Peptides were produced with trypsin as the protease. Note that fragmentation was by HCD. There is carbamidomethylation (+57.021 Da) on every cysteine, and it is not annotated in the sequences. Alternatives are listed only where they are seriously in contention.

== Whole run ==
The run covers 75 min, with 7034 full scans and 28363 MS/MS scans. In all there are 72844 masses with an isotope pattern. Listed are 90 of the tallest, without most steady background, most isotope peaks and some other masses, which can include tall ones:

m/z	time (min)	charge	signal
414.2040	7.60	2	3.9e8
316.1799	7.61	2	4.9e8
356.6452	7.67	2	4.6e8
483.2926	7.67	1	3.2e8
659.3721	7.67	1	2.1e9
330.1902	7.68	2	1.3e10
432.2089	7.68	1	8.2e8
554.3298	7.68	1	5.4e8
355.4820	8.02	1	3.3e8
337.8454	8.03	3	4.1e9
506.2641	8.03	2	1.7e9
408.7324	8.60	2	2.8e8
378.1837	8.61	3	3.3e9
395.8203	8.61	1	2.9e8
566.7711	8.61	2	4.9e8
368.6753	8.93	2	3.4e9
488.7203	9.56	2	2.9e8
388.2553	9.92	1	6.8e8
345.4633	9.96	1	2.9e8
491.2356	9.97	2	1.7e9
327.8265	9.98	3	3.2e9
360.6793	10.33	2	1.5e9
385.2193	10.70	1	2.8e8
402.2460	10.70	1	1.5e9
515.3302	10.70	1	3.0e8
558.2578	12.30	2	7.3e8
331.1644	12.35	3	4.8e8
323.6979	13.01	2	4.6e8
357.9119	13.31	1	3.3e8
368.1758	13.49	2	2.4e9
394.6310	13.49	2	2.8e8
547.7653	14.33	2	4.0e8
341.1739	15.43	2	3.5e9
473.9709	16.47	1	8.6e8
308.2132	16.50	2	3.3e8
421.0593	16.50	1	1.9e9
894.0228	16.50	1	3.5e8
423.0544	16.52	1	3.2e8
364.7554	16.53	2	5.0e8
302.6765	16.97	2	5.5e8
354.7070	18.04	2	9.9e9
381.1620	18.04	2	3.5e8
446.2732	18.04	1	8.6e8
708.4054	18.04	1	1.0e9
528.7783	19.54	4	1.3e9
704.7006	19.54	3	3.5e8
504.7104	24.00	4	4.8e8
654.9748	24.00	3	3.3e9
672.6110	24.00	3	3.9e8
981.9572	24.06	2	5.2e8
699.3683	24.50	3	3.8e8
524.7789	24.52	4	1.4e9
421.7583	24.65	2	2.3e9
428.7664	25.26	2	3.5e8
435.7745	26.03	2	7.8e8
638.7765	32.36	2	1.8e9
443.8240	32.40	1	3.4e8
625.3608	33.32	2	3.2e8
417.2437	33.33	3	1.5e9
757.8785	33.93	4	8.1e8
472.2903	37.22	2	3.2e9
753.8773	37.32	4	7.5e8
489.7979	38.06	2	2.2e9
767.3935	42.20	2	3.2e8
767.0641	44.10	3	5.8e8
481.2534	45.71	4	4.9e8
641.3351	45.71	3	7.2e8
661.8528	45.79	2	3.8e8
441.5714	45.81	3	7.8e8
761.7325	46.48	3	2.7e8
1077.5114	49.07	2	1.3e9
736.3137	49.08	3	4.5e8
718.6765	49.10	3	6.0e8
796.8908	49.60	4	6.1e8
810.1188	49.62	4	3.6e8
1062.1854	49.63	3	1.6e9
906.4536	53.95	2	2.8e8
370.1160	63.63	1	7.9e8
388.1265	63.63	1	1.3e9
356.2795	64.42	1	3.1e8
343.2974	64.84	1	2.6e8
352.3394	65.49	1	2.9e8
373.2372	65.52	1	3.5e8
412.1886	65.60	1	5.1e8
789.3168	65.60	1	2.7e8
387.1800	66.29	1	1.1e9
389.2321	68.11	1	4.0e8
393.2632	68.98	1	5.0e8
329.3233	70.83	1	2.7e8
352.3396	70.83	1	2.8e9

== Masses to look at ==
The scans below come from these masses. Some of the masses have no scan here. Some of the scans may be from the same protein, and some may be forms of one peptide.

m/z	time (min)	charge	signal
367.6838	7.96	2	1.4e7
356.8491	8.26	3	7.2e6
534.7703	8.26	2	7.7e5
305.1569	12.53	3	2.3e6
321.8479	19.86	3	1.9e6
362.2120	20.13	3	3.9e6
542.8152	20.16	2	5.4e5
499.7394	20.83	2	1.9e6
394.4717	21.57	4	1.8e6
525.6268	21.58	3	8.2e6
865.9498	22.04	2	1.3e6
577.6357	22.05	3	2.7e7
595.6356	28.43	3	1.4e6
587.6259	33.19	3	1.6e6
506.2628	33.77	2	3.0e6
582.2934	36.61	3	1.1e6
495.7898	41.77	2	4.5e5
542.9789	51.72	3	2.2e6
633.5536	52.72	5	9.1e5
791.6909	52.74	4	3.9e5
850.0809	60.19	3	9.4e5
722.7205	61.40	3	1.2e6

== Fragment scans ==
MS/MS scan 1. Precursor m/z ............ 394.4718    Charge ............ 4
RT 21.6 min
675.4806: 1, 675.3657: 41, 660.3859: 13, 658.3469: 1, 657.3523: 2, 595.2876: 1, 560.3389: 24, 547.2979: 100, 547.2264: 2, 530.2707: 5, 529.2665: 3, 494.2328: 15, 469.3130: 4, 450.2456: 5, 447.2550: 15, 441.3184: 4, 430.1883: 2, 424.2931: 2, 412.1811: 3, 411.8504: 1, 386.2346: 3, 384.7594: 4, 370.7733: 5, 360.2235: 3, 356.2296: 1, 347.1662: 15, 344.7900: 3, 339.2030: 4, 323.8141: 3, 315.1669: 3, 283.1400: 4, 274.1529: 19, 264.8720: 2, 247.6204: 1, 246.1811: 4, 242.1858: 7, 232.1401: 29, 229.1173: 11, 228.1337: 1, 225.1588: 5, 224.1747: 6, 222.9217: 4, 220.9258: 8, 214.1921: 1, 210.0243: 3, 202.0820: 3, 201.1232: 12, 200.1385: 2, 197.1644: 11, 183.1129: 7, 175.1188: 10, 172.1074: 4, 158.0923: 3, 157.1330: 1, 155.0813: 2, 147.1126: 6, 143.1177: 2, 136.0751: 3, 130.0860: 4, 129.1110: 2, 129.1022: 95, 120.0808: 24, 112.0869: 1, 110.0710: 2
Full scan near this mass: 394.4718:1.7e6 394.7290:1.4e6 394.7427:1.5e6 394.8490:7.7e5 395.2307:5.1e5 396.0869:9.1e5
Explained peaks:
mz,ion
175.1188,y(1)
232.1401,y(2)
347.1662,y(3)
494.2328,y(4)
247.6204,y(4)^2
595.2876,y(5)
242.1858,b(2)
356.2296,b(3)
469.3130,b(4)
158.0923,y(1)-NH3
658.3469,y(12)-H2O^2
224.1747,b(2)-H2O
225.1588,b(2)-NH3
339.2030,b(3)-NH3
214.1921,a(2)
441.3184,a(4)
283.1400,internal PGQ
112.0869,R-NH3 immonium
120.0808,F immonium
Top candidate: KLNIKPGQTTFDGR
P(correct): 99%
Next best: none close
Probable co-eluting peptide: IDISNVK, 2+, precursor 394.73. Ions: y(1) 147.1126, b(2) 229.1173, y(2) 246.1811, y(3) 360.2235, y(4) 447.2550, y(5) 560.3389, y(6) 675.3657

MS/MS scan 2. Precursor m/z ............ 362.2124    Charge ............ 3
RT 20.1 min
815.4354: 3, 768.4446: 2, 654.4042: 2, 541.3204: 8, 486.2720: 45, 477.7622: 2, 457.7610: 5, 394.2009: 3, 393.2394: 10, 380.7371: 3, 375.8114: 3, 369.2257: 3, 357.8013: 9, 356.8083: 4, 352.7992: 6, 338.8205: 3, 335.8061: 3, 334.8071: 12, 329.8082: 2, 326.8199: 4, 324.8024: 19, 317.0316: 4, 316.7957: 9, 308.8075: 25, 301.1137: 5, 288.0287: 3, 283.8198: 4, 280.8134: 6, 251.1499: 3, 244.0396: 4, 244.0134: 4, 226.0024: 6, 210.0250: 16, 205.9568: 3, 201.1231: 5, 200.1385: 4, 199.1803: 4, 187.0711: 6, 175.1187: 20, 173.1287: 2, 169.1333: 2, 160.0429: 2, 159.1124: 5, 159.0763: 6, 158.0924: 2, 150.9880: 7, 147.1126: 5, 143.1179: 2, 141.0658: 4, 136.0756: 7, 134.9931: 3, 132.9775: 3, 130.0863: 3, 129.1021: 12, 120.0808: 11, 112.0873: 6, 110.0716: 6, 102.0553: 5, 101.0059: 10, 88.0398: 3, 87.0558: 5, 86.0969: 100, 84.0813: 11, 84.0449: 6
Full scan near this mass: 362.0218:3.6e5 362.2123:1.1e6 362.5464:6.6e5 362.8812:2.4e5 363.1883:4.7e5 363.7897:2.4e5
Explained peaks:
mz,ion
175.1187,y(1)
393.2394,y(6)^2
457.7610,y(7)^2
486.2720,y(8)^2
158.0924,y(1)-NH3
541.3204,y(4)-NH3
654.4042,y(5)-NH3
768.4446,y(6)-NH3
477.7622,y(8)-NH3^2
143.1179,a(2)
301.1137,internal GEN
84.0449,E-H2O immonium
86.0969,L/I immonium
87.0558,N immonium
102.0553,E immonium
112.0873,R-NH3 immonium
Top candidate: IGENINIRR
P(correct): 99%
Next best: none close

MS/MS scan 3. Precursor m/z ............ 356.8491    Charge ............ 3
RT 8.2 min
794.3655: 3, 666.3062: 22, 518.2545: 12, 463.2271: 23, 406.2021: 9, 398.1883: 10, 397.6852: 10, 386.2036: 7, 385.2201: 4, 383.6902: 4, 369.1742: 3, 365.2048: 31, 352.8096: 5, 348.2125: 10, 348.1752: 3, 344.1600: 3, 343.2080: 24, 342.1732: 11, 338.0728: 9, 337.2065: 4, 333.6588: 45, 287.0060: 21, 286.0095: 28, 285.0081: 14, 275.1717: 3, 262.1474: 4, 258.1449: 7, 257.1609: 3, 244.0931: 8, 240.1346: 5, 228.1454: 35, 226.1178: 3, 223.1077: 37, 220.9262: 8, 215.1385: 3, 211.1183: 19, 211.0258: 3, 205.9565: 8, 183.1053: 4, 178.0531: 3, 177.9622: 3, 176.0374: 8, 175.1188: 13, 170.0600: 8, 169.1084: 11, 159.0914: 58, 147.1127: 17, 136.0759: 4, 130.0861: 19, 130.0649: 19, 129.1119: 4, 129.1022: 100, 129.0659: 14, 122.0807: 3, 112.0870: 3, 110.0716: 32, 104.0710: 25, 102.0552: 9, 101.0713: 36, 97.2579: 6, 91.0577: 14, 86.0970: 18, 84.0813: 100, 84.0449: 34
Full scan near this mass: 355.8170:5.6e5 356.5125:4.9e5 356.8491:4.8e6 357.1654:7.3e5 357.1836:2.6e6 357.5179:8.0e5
Explained peaks:
mz,ion
147.1127,y(1)
275.1717,y(2)
518.2545,y(4)
228.1454,b(2)
365.2048,b(3)
183.1053,b(3)^2
666.3062,b(5)
333.6588,b(5)^2
794.3655,b(6)
397.6852,b(6)^2
129.1022,y(1)-H2O
130.0861,y(1)-NH3
257.1609,y(2)-H2O
258.1449,y(2)-NH3
385.2201,y(3)-H2O
386.2036,y(3)-NH3
344.1600,y(5)-NH3^2
211.1183,b(2)-NH3
348.1752,b(3)-NH3
337.2065,a(3)
84.0449,Q-NH3 immonium
84.0813,K-NH3 immonium
101.0713,Q immonium
110.0716,H immonium
112.0870,R-NH3 immonium
129.1119,R immonium
159.0914,W immonium
398.1883,b(6)^2 13C
Top candidate: ARHWDQQK
P(correct): 99%
Next best: none close

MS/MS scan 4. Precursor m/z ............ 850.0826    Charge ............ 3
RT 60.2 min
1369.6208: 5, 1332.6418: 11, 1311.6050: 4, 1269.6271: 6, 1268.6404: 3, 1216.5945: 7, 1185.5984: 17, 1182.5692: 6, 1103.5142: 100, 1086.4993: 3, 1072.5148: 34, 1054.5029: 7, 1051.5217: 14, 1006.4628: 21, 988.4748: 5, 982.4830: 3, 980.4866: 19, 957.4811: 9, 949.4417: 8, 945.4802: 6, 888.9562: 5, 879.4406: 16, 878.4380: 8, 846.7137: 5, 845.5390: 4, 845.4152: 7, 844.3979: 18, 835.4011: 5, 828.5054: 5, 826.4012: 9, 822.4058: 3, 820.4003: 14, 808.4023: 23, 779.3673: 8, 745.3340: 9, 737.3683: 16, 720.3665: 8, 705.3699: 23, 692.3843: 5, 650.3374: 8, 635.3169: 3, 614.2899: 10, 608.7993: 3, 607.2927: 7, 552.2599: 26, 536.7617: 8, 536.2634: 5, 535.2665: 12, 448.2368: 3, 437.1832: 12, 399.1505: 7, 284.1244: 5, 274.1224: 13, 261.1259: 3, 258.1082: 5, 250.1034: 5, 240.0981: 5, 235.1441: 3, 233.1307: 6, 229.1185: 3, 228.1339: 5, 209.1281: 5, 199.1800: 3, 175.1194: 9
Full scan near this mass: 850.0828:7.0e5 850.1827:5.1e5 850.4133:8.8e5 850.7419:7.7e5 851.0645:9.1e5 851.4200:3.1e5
Explained peaks:
mz,ion
175.1194,y(1)
448.2368,y(3)
535.2665,y(4)
705.3699,y(6)
820.4003,y(7)
949.4417,y(8)
1006.4628,y(9)
1103.5142,y(10)
552.2599,y(10)^2
1216.5945,y(11)
608.7993,y(11)^2
614.2899,b(5)
745.3340,b(6)
844.3979,b(7)
957.4811,b(8)
1072.5148,b(9)
536.7617,b(9)^2
1185.5984,b(10)
1332.6418,b(11)
1086.4993,y(10)-NH3
826.4012,b(7)-H2O
1054.5029,b(9)-H2O
1268.6404,b(11)-CH4SO
229.1185,internal LD
233.1307,internal LM[+15.9949]-CO
261.1259,internal LM[+15.9949]
274.1224,internal IC
284.1244,internal PGE
399.1505,internal PGED
Top candidate: ESFHLMVLDLM[+15.9949]LPGEDGLSICR
P(correct): 99%
Next best: none close

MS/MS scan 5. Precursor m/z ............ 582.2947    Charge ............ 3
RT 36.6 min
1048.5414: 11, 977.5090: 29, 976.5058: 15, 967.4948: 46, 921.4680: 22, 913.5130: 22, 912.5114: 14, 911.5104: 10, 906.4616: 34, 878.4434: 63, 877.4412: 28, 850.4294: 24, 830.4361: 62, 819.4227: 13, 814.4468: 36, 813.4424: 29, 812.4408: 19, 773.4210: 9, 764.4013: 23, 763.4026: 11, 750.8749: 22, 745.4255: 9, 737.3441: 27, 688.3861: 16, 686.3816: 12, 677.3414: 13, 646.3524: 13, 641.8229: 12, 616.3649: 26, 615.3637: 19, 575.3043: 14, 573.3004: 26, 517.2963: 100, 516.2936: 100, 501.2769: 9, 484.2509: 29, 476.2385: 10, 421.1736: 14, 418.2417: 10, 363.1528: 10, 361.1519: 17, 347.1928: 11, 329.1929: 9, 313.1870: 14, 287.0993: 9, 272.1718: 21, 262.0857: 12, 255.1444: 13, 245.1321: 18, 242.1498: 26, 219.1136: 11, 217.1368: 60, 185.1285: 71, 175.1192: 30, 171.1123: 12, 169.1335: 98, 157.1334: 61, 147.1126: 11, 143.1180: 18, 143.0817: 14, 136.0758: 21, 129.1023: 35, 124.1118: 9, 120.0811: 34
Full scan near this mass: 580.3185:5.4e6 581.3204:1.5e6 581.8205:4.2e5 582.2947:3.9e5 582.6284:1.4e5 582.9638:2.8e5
Explained peaks:
mz,ion
175.1192,y(1)
573.3004,y(5)
686.3816,y(6)
773.4210,y(7)
830.4361,y(8)
967.4948,y(9)
484.2509,y(9)^2
641.8229,y(12)^2
677.3414,y(13)^2
750.8749,y(14)^2
245.1321,b(2)
217.1368,a(2)
421.1736,internal FASD
120.0811,F immonium
Top candidate: LMFASDIHGSLPATER
P(correct): 99%
Next best: none close

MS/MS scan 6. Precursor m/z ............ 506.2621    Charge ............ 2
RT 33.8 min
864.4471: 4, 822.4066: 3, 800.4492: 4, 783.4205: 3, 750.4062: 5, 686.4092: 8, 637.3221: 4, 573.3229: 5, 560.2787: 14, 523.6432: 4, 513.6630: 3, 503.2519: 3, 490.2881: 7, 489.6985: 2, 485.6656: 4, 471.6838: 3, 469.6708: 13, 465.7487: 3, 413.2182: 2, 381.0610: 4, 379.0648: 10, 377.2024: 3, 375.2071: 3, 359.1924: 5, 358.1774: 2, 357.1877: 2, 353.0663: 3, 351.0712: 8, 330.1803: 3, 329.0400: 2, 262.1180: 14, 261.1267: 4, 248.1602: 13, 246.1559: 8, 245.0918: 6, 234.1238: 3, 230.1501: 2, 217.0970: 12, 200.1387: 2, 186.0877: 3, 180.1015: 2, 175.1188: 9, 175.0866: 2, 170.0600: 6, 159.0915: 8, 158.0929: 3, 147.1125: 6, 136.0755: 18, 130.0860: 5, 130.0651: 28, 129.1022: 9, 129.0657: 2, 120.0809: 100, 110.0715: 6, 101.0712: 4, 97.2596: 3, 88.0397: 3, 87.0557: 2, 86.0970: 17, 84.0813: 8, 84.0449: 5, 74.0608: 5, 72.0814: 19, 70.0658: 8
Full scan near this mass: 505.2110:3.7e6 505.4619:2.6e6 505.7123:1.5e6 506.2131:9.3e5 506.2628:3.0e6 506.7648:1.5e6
Explained peaks:
mz,ion
147.1125,y(1)
248.1602,y(2)
377.2024,y(3)
490.2881,y(4)
637.3221,y(5)
750.4062,y(6)
864.4471,y(7)
262.1180,b(2)
129.1022,y(1)-H2O
130.0860,y(1)-NH3
230.1501,y(2)-H2O
359.1924,y(3)-H2O
573.3229,y(5)-CH4SO
686.4092,y(6)-CH4SO
800.4492,y(7)-CH4SO
245.0918,b(2)-NH3
357.1877,b(3)-H2O
358.1774,b(3)-NH3
234.1238,a(2)
261.1267,internal LM[+15.9949]
503.2519,internal LM[+15.9949]LE
74.0608,T immonium
84.0449,E-H2O immonium
84.0813,K-NH3 immonium
86.0970,L/I immonium
87.0557,N immonium
120.0809,F immonium
Top candidate: FNLM[+15.9949]LETK
P(correct): 99%
Next best: none close

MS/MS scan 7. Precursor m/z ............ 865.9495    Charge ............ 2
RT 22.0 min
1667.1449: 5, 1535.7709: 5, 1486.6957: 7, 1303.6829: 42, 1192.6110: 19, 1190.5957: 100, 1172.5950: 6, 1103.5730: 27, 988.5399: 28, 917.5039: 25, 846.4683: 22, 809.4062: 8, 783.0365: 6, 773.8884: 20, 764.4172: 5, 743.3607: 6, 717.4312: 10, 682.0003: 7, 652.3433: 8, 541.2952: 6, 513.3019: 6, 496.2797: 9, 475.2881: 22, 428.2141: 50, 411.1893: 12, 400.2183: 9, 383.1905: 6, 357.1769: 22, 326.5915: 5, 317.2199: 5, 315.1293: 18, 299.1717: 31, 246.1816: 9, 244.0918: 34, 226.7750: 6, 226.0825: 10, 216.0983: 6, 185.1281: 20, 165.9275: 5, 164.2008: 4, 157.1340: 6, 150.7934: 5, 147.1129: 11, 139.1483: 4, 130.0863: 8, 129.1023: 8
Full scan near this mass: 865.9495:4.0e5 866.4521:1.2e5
Explained peaks:
mz,ion
147.1129,y(1)
246.1816,y(2)
317.2199,y(3)
475.2881,y(5)
717.4312,y(7)
1190.5957,y(12)
1303.6829,y(13)
652.3433,y(13)^2
773.8884,y(15)^2
809.4062,y(16)^2
185.1281,b(2)
299.1717,b(3)
428.2141,b(4)
541.2952,b(5)
743.3607,b(15)^2
129.1023,y(1)-H2O
130.0863,y(1)-NH3
1172.5950,y(12)-H2O
411.1893,b(4)-NH3
157.1340,a(2)
400.2183,a(4)
513.3019,a(5)
216.0983,internal NE-CO
226.0825,internal NE-H2O
244.0918,internal NE
315.1293,internal ANE
357.1769,internal NEL
Top candidate: LANELTDAADNKGTAVK
P(correct): 99%
Next best: none close

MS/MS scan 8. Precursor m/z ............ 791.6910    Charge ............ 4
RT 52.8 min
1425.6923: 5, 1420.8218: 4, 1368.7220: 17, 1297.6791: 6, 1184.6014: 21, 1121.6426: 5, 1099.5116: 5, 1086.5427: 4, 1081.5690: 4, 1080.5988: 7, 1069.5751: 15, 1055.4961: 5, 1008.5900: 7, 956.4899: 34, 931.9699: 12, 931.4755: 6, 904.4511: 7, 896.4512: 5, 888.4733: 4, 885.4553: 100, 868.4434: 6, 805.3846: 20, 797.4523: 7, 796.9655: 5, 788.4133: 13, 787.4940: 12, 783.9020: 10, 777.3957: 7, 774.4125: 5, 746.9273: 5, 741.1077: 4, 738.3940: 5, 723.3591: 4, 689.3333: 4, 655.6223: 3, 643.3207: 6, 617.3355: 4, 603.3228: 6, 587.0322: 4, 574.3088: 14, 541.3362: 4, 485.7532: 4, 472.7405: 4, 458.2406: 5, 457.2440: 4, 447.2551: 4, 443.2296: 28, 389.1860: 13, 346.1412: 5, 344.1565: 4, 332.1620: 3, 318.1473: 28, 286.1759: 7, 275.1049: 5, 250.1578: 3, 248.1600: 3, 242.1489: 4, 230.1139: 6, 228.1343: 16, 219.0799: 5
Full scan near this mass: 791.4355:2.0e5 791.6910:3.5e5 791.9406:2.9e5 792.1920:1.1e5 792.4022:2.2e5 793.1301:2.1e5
Explained peaks:
mz,ion
574.3088,y(4)
689.3333,y(5)
885.4553,y(7)
443.2296,y(7)^2
956.4899,y(8)
1069.5751,y(9)
1184.6014,y(10)
1297.6791,y(11)
1368.7220,y(12)
242.1489,internal QL
286.1759,internal ALT
Top candidate: AVMALTALAPERIDQLVAIDIAPVDYHVR picked at isotope +3
P(correct): 90%
Next best: none close

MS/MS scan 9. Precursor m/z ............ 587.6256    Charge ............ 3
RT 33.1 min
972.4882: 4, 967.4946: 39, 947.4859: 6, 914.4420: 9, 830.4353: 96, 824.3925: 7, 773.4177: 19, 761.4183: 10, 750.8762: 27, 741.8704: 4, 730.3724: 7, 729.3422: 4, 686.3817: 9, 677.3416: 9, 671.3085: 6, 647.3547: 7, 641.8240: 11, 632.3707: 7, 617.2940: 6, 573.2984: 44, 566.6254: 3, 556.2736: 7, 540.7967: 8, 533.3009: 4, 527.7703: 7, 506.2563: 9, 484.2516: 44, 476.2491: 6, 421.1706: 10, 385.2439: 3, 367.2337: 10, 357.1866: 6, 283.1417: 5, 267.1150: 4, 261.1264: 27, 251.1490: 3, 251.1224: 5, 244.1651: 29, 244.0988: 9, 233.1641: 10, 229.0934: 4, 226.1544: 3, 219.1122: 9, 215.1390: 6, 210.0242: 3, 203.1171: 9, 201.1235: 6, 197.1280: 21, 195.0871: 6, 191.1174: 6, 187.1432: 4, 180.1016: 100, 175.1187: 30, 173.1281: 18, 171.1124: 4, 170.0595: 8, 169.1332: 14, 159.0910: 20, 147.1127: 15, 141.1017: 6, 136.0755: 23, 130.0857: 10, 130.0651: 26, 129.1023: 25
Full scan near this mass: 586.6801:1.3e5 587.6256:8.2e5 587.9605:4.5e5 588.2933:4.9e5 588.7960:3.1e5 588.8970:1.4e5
Relative to scan 5, the neutral mass is about 15.99 Da heavier. The peaks in common include scan 5's y(6), y(7), y(8), y(9), y(9)^2, y(12)^2, y(13)^2 and y(14)^2. Moved by the same mass: that scan's b(2) to 261.1264.
Explained peaks:
mz,ion
175.1187,y(1)
476.2491,y(4)
573.2984,y(5)
686.3817,y(6)
773.4177,y(7)
830.4353,y(8)
967.4946,y(9)
484.2516,y(9)^2
540.7967,y(10)^2
641.8240,y(12)^2
677.3416,y(13)^2
750.8762,y(14)^2
824.3925,y(15)^2
261.1264,b(2)
556.2736,y(5)-NH3
741.8704,y(14)-H2O^2
197.1280,b(2)-CH4SO
617.2940,b(6)-CH4SO
730.3724,b(7)-CH4SO
173.1281,internal SL-CO
191.1174,internal FA-CO
195.0871,internal HG
201.1235,internal SL
219.1122,internal FA
251.1490,internal IH
421.1706,internal FASD
Top candidate: LM[+15.9949]FASDIHGSLPATER
P(correct): 99%
Next best: none close

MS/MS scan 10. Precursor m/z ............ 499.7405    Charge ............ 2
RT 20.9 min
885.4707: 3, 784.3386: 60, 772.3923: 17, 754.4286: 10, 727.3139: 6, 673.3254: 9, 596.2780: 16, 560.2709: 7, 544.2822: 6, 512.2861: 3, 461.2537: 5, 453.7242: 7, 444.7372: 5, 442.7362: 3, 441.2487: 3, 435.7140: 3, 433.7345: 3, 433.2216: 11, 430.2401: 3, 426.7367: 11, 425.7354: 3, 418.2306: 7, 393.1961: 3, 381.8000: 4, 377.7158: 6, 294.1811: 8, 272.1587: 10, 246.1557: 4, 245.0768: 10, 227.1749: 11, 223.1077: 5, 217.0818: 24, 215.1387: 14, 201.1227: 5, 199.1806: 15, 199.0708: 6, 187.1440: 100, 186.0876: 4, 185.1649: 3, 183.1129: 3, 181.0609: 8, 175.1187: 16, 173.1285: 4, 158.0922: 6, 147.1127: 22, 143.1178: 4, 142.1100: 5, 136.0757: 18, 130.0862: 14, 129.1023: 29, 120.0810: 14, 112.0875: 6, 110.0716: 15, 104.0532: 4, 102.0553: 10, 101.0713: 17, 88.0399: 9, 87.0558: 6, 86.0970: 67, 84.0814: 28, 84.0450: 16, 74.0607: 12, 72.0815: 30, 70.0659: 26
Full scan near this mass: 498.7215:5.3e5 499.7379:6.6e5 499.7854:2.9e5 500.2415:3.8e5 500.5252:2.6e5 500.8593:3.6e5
Explained peaks:
mz,ion
175.1187,y(1)
596.2780,y(5)
727.3139,y(6)
784.3386,y(7)
215.1387,b(2)
272.1587,b(3)
158.0922,y(1)-NH3
74.0607,a(1)
187.1440,a(2)
86.0970,L/I immonium
87.0558,N immonium
104.0532,M immonium
112.0875,R-NH3 immonium
136.0757,Y immonium
Top candidate: TLGMYNSGR
P(correct): 99%
Next best: none close

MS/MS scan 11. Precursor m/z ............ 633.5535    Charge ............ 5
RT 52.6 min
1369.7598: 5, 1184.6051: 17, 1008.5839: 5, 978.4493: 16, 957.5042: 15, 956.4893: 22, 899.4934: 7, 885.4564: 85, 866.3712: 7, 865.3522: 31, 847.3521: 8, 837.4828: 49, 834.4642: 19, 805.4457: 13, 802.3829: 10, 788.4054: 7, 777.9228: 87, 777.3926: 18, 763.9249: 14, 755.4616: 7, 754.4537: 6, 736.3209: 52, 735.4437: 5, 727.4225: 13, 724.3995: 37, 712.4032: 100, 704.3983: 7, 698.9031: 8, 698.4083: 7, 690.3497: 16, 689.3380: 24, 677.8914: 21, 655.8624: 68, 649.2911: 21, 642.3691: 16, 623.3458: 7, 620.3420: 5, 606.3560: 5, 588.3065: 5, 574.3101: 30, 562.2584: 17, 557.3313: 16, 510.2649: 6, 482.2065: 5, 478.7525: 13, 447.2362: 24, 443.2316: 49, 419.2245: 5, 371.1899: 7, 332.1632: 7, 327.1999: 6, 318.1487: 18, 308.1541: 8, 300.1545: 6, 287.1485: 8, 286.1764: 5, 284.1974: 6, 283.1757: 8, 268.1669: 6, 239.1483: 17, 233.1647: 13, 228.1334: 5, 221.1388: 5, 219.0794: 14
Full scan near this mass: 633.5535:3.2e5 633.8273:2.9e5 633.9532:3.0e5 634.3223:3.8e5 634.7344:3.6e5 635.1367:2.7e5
Explained peaks:
mz,ion
574.3101,y(4)
689.3380,y(5)
788.4054,y(6)
885.4564,y(7)
443.2316,y(7)^2
956.4893,y(8)
478.7525,y(8)^2
1184.6051,y(10)
268.1669,internal APV
284.1974,internal LVA
286.1764,internal ALT
300.1545,internal AID
Top candidate: AVMALTALAPERIDQLVAIDIAPVDYHVR picked at isotope +3
P(correct): 60%
Next best: none close

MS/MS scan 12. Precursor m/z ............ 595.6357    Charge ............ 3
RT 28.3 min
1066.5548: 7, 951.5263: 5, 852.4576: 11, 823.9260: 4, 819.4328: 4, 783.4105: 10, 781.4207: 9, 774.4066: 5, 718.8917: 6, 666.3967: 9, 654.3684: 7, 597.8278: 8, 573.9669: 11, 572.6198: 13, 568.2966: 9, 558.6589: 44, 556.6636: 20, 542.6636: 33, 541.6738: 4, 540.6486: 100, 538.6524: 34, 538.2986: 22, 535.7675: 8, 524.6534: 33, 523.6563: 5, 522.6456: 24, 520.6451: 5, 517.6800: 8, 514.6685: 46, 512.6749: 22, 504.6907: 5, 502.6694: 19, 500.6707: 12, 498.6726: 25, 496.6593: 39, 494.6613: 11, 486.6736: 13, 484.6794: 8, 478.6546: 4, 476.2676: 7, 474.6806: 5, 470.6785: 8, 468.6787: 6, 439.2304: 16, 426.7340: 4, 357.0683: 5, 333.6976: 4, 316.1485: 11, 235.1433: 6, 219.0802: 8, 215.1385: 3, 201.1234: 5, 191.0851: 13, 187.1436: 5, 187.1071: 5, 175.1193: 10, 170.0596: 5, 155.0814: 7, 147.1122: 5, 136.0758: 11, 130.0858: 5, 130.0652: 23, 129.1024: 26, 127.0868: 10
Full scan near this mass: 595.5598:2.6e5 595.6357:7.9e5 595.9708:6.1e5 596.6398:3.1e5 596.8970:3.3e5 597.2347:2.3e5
Explained peaks:
mz,ion
175.1193,y(1)
439.2304,y(3)
538.2986,y(4)
666.3967,y(5)
333.6976,y(5)^2
781.4207,y(6)
783.4105,y(13)^2
219.0802,b(2)
774.4066,y(13)-H2O^2
155.0814,b(2)-CH4SO
191.0851,a(2)
573.9669,parent-CH4SO^3
136.0758,Y immonium
Top candidate: M[+15.9949]ASELLDVQDKVYTR picked at isotope +1
P(correct): 80%
Next best: none close

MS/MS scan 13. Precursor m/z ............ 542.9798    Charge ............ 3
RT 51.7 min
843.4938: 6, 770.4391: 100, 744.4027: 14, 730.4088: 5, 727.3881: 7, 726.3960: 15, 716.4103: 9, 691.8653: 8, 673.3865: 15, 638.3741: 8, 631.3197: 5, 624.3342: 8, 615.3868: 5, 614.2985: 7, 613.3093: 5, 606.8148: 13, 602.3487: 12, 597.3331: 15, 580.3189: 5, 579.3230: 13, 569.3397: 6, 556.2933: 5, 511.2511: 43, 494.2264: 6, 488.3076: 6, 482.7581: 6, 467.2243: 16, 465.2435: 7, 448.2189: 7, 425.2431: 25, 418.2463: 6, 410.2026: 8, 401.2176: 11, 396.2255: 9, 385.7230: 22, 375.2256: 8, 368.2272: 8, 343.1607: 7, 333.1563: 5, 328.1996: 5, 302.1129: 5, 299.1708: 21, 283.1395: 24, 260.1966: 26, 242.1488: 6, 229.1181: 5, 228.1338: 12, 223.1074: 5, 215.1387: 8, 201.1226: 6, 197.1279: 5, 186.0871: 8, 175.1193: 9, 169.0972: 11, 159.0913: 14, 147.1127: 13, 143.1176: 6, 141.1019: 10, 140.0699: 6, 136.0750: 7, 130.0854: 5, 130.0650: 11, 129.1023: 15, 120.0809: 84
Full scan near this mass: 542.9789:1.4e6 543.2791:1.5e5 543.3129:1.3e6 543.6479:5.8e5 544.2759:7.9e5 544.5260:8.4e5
Explained peaks: nothing assigned
Top candidate: none found

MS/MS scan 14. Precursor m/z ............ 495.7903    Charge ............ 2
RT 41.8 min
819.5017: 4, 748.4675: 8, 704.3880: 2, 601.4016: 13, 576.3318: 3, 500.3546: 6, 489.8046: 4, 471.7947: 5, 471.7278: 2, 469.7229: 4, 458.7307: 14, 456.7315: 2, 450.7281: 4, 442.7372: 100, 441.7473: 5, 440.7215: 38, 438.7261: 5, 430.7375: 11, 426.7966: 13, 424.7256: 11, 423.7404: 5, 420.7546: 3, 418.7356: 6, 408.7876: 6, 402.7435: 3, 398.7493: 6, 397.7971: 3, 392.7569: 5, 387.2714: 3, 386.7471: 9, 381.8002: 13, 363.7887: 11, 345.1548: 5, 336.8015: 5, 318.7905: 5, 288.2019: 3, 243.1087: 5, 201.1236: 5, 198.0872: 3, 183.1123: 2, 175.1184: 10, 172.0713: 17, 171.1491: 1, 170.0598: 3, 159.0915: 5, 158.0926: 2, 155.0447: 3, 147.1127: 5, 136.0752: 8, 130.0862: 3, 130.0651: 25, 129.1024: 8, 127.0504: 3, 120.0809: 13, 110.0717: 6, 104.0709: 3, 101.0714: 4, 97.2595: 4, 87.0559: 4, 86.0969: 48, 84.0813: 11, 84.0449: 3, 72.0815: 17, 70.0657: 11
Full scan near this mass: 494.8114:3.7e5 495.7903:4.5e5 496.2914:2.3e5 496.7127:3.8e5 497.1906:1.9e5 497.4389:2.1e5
Explained peaks:
mz,ion
175.1184,y(1)
288.2019,y(2)
387.2714,y(3)
500.3546,y(4)
601.4016,y(5)
748.4675,y(6)
819.5017,y(7)
172.0713,b(2)
243.1087,b(3)
158.0926,y(1)-NH3
155.0447,b(2)-NH3
72.0815,V immonium
86.0969,L/I immonium
87.0559,N immonium
120.0809,F immonium
Top candidate: GNAFTLVLR
P(correct): 99%
Next best: none close

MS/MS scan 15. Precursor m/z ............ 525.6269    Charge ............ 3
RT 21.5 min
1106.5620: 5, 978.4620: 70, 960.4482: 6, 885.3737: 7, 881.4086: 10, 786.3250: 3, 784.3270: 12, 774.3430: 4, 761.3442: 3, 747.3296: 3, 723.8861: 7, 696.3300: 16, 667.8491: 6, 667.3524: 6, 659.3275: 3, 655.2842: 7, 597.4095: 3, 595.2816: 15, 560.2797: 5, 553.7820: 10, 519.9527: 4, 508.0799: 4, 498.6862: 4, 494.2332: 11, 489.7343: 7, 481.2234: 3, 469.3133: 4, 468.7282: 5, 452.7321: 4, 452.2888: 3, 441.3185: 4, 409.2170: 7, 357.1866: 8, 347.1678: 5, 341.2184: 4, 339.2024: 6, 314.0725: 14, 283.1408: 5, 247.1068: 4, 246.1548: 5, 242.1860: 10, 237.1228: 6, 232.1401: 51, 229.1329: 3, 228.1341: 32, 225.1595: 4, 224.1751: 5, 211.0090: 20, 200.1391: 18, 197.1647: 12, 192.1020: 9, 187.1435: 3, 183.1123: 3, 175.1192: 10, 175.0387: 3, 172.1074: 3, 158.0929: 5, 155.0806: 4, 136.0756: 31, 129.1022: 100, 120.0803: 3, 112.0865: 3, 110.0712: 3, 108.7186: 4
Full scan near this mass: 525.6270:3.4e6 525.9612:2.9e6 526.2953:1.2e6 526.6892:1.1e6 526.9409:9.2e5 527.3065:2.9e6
Same neutral mass as scan 1, at another charge and at about the same time. Recurring here: that scan's b(2), b(4), y(1), y(2), y(3), y(4) and y(5).
Explained peaks:
mz,ion
175.1192,y(1)
232.1401,y(2)
347.1678,y(3)
494.2332,y(4)
595.2816,y(5)
696.3300,y(6)
881.4086,y(8)
978.4620,y(9)
489.7343,y(9)^2
1106.5620,y(10)
553.7820,y(10)^2
667.3524,y(12)^2
723.8861,y(13)^2
242.1860,b(2)
469.3133,b(4)
597.4095,b(5)
158.0929,y(1)-NH3
960.4482,y(9)-H2O
481.2234,y(9)-NH3^2
224.1751,b(2)-H2O
225.1595,b(2)-NH3
339.2024,b(3)-NH3
452.2888,b(4)-NH3
441.3185,a(4)
519.9527,parent-NH3^3
155.0806,internal PG
200.1391,internal LN-CO
228.1341,internal LN
283.1408,internal PGQ
341.2184,internal LNI
112.0865,R-NH3 immonium
120.0803,F immonium
667.8491,y(12)^2 13C
Top candidate: KLNIKPGQTTFDGR
P(correct): 99%
Next best: none close

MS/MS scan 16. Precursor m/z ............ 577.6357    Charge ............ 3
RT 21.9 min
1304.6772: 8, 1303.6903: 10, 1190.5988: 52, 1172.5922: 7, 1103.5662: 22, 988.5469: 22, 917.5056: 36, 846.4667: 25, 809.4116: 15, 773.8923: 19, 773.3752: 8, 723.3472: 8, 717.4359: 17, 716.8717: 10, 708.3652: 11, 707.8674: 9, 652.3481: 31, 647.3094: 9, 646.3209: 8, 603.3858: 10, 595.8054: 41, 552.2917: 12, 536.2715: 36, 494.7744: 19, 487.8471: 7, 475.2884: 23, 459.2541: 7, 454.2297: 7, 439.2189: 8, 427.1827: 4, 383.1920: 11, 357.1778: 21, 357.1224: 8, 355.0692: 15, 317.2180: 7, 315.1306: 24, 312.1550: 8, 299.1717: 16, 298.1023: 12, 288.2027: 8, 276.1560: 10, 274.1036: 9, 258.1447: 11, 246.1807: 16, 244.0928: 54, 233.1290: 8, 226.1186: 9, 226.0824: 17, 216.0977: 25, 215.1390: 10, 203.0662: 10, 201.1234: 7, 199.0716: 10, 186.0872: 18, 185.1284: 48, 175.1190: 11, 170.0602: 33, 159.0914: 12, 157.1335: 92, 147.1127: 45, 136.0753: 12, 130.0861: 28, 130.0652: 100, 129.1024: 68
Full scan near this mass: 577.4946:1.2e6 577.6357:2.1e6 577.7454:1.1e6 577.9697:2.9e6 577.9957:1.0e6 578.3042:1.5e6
The same neutral mass as scan 7, at another charge and at about the same time. Recurring here: scan 7's y(3), y(5), y(7), y(12), y(13), y(13)^2, y(15)^2 and y(16)^2.
Explained peaks:
mz,ion
147.1127,y(1)
246.1807,y(2)
317.2180,y(3)
475.2884,y(5)
603.3858,y(6)
717.4359,y(7)
1190.5988,y(12)
595.8054,y(12)^2
1303.6903,y(13)
652.3481,y(13)^2
716.8717,y(14)^2
773.8923,y(15)^2
809.4116,y(16)^2
185.1284,b(2)
299.1717,b(3)
129.1024,y(1)-H2O
130.0861,y(1)-NH3
201.1234,y(4)-NH3^2
536.2715,y(11)-H2O^2
1172.5922,y(12)-H2O
707.8674,y(14)-H2O^2
708.3652,y(14)-NH3^2
157.1335,a(2)
186.0872,internal AN
215.1390,internal LT
216.0977,internal NE-CO
226.0824,internal NE-H2O
244.0928,internal NE
315.1306,internal ANE
357.1778,internal NEL
Top candidate: LANELTDAADNKGTAVK
P(correct): 99%
Next best: none close

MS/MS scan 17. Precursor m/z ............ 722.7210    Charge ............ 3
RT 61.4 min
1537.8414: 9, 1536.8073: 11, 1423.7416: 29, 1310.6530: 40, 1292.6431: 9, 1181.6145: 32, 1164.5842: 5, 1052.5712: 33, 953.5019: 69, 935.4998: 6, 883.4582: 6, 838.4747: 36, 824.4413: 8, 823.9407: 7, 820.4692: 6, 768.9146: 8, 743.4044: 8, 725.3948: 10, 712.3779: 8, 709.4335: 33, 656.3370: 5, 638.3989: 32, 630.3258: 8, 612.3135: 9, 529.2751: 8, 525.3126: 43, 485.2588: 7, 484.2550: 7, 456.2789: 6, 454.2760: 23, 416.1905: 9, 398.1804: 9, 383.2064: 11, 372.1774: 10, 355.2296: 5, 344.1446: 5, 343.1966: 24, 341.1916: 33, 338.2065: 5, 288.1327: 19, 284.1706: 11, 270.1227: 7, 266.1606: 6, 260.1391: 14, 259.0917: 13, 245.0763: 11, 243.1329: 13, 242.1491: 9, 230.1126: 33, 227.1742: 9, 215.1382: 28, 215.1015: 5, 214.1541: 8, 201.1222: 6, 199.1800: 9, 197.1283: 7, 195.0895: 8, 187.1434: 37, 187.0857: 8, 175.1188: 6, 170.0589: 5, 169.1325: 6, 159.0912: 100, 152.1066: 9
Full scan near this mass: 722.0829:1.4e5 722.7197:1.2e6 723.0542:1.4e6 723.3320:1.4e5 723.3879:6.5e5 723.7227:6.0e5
Explained peaks: nothing assigned
Top candidate: no reliable match

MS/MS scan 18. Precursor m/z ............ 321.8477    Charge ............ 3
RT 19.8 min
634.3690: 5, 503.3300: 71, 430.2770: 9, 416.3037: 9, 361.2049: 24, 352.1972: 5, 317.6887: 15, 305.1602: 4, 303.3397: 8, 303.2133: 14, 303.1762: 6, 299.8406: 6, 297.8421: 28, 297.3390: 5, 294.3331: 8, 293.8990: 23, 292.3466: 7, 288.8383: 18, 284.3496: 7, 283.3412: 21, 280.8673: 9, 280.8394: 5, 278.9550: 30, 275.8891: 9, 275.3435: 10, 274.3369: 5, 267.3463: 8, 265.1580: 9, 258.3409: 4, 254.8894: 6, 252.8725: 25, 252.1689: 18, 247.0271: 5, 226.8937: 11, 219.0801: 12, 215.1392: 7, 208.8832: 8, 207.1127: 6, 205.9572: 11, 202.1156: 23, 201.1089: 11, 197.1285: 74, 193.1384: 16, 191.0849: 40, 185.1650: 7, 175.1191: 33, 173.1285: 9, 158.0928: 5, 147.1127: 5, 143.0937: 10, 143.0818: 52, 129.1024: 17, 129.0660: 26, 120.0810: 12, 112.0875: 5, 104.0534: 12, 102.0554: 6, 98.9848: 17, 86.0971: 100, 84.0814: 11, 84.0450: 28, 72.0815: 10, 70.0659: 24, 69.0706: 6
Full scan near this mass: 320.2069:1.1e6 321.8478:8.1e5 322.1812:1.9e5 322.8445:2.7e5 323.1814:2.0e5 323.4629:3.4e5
Explained peaks:
mz,ion
175.1191,y(1)
303.2133,y(2)
503.3300,y(4)
252.1689,y(4)^2
634.3690,y(5)
317.6887,y(5)^2
361.2049,y(6)^2
158.0928,y(1)-NH3
352.1972,y(6)-H2O^2
102.0554,a(1)
215.1392,a(2)
84.0450,E-H2O immonium
84.0814,K-NH3 immonium
86.0971,L/I immonium
104.0534,M immonium
112.0875,R-NH3 immonium
Top candidate: EISMSIKR
P(correct): 99%
Next best: none close

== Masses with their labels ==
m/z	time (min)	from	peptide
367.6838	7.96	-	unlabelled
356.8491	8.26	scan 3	ARHWDQQK
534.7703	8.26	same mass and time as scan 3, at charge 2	ARHWDQQK
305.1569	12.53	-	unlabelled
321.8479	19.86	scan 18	EISMSIKR
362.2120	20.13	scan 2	IGENINIRR
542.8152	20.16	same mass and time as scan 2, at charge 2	IGENINIRR
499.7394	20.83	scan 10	TLGMYNSGR
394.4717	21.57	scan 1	KLNIKPGQTTFDGR
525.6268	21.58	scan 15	KLNIKPGQTTFDGR
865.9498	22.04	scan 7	LANELTDAADNKGTAVK
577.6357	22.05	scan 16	LANELTDAADNKGTAVK
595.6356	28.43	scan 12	M[+15.9949]ASELLDVQDKVYTR picked at isotope +1 (uncertain)
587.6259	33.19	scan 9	LM[+15.9949]FASDIHGSLPATER
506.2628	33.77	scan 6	FNLM[+15.9949]LETK
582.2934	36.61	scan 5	LMFASDIHGSLPATER
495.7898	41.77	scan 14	GNAFTLVLR
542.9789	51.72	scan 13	unlabelled
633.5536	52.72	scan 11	AVMALTALAPERIDQLVAIDIAPVDYHVR picked at isotope +3 (uncertain)
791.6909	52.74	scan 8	AVMALTALAPERIDQLVAIDIAPVDYHVR picked at isotope +3
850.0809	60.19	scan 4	ESFHLMVLDLM[+15.9949]LPGEDGLSICR
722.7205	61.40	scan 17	unlabelled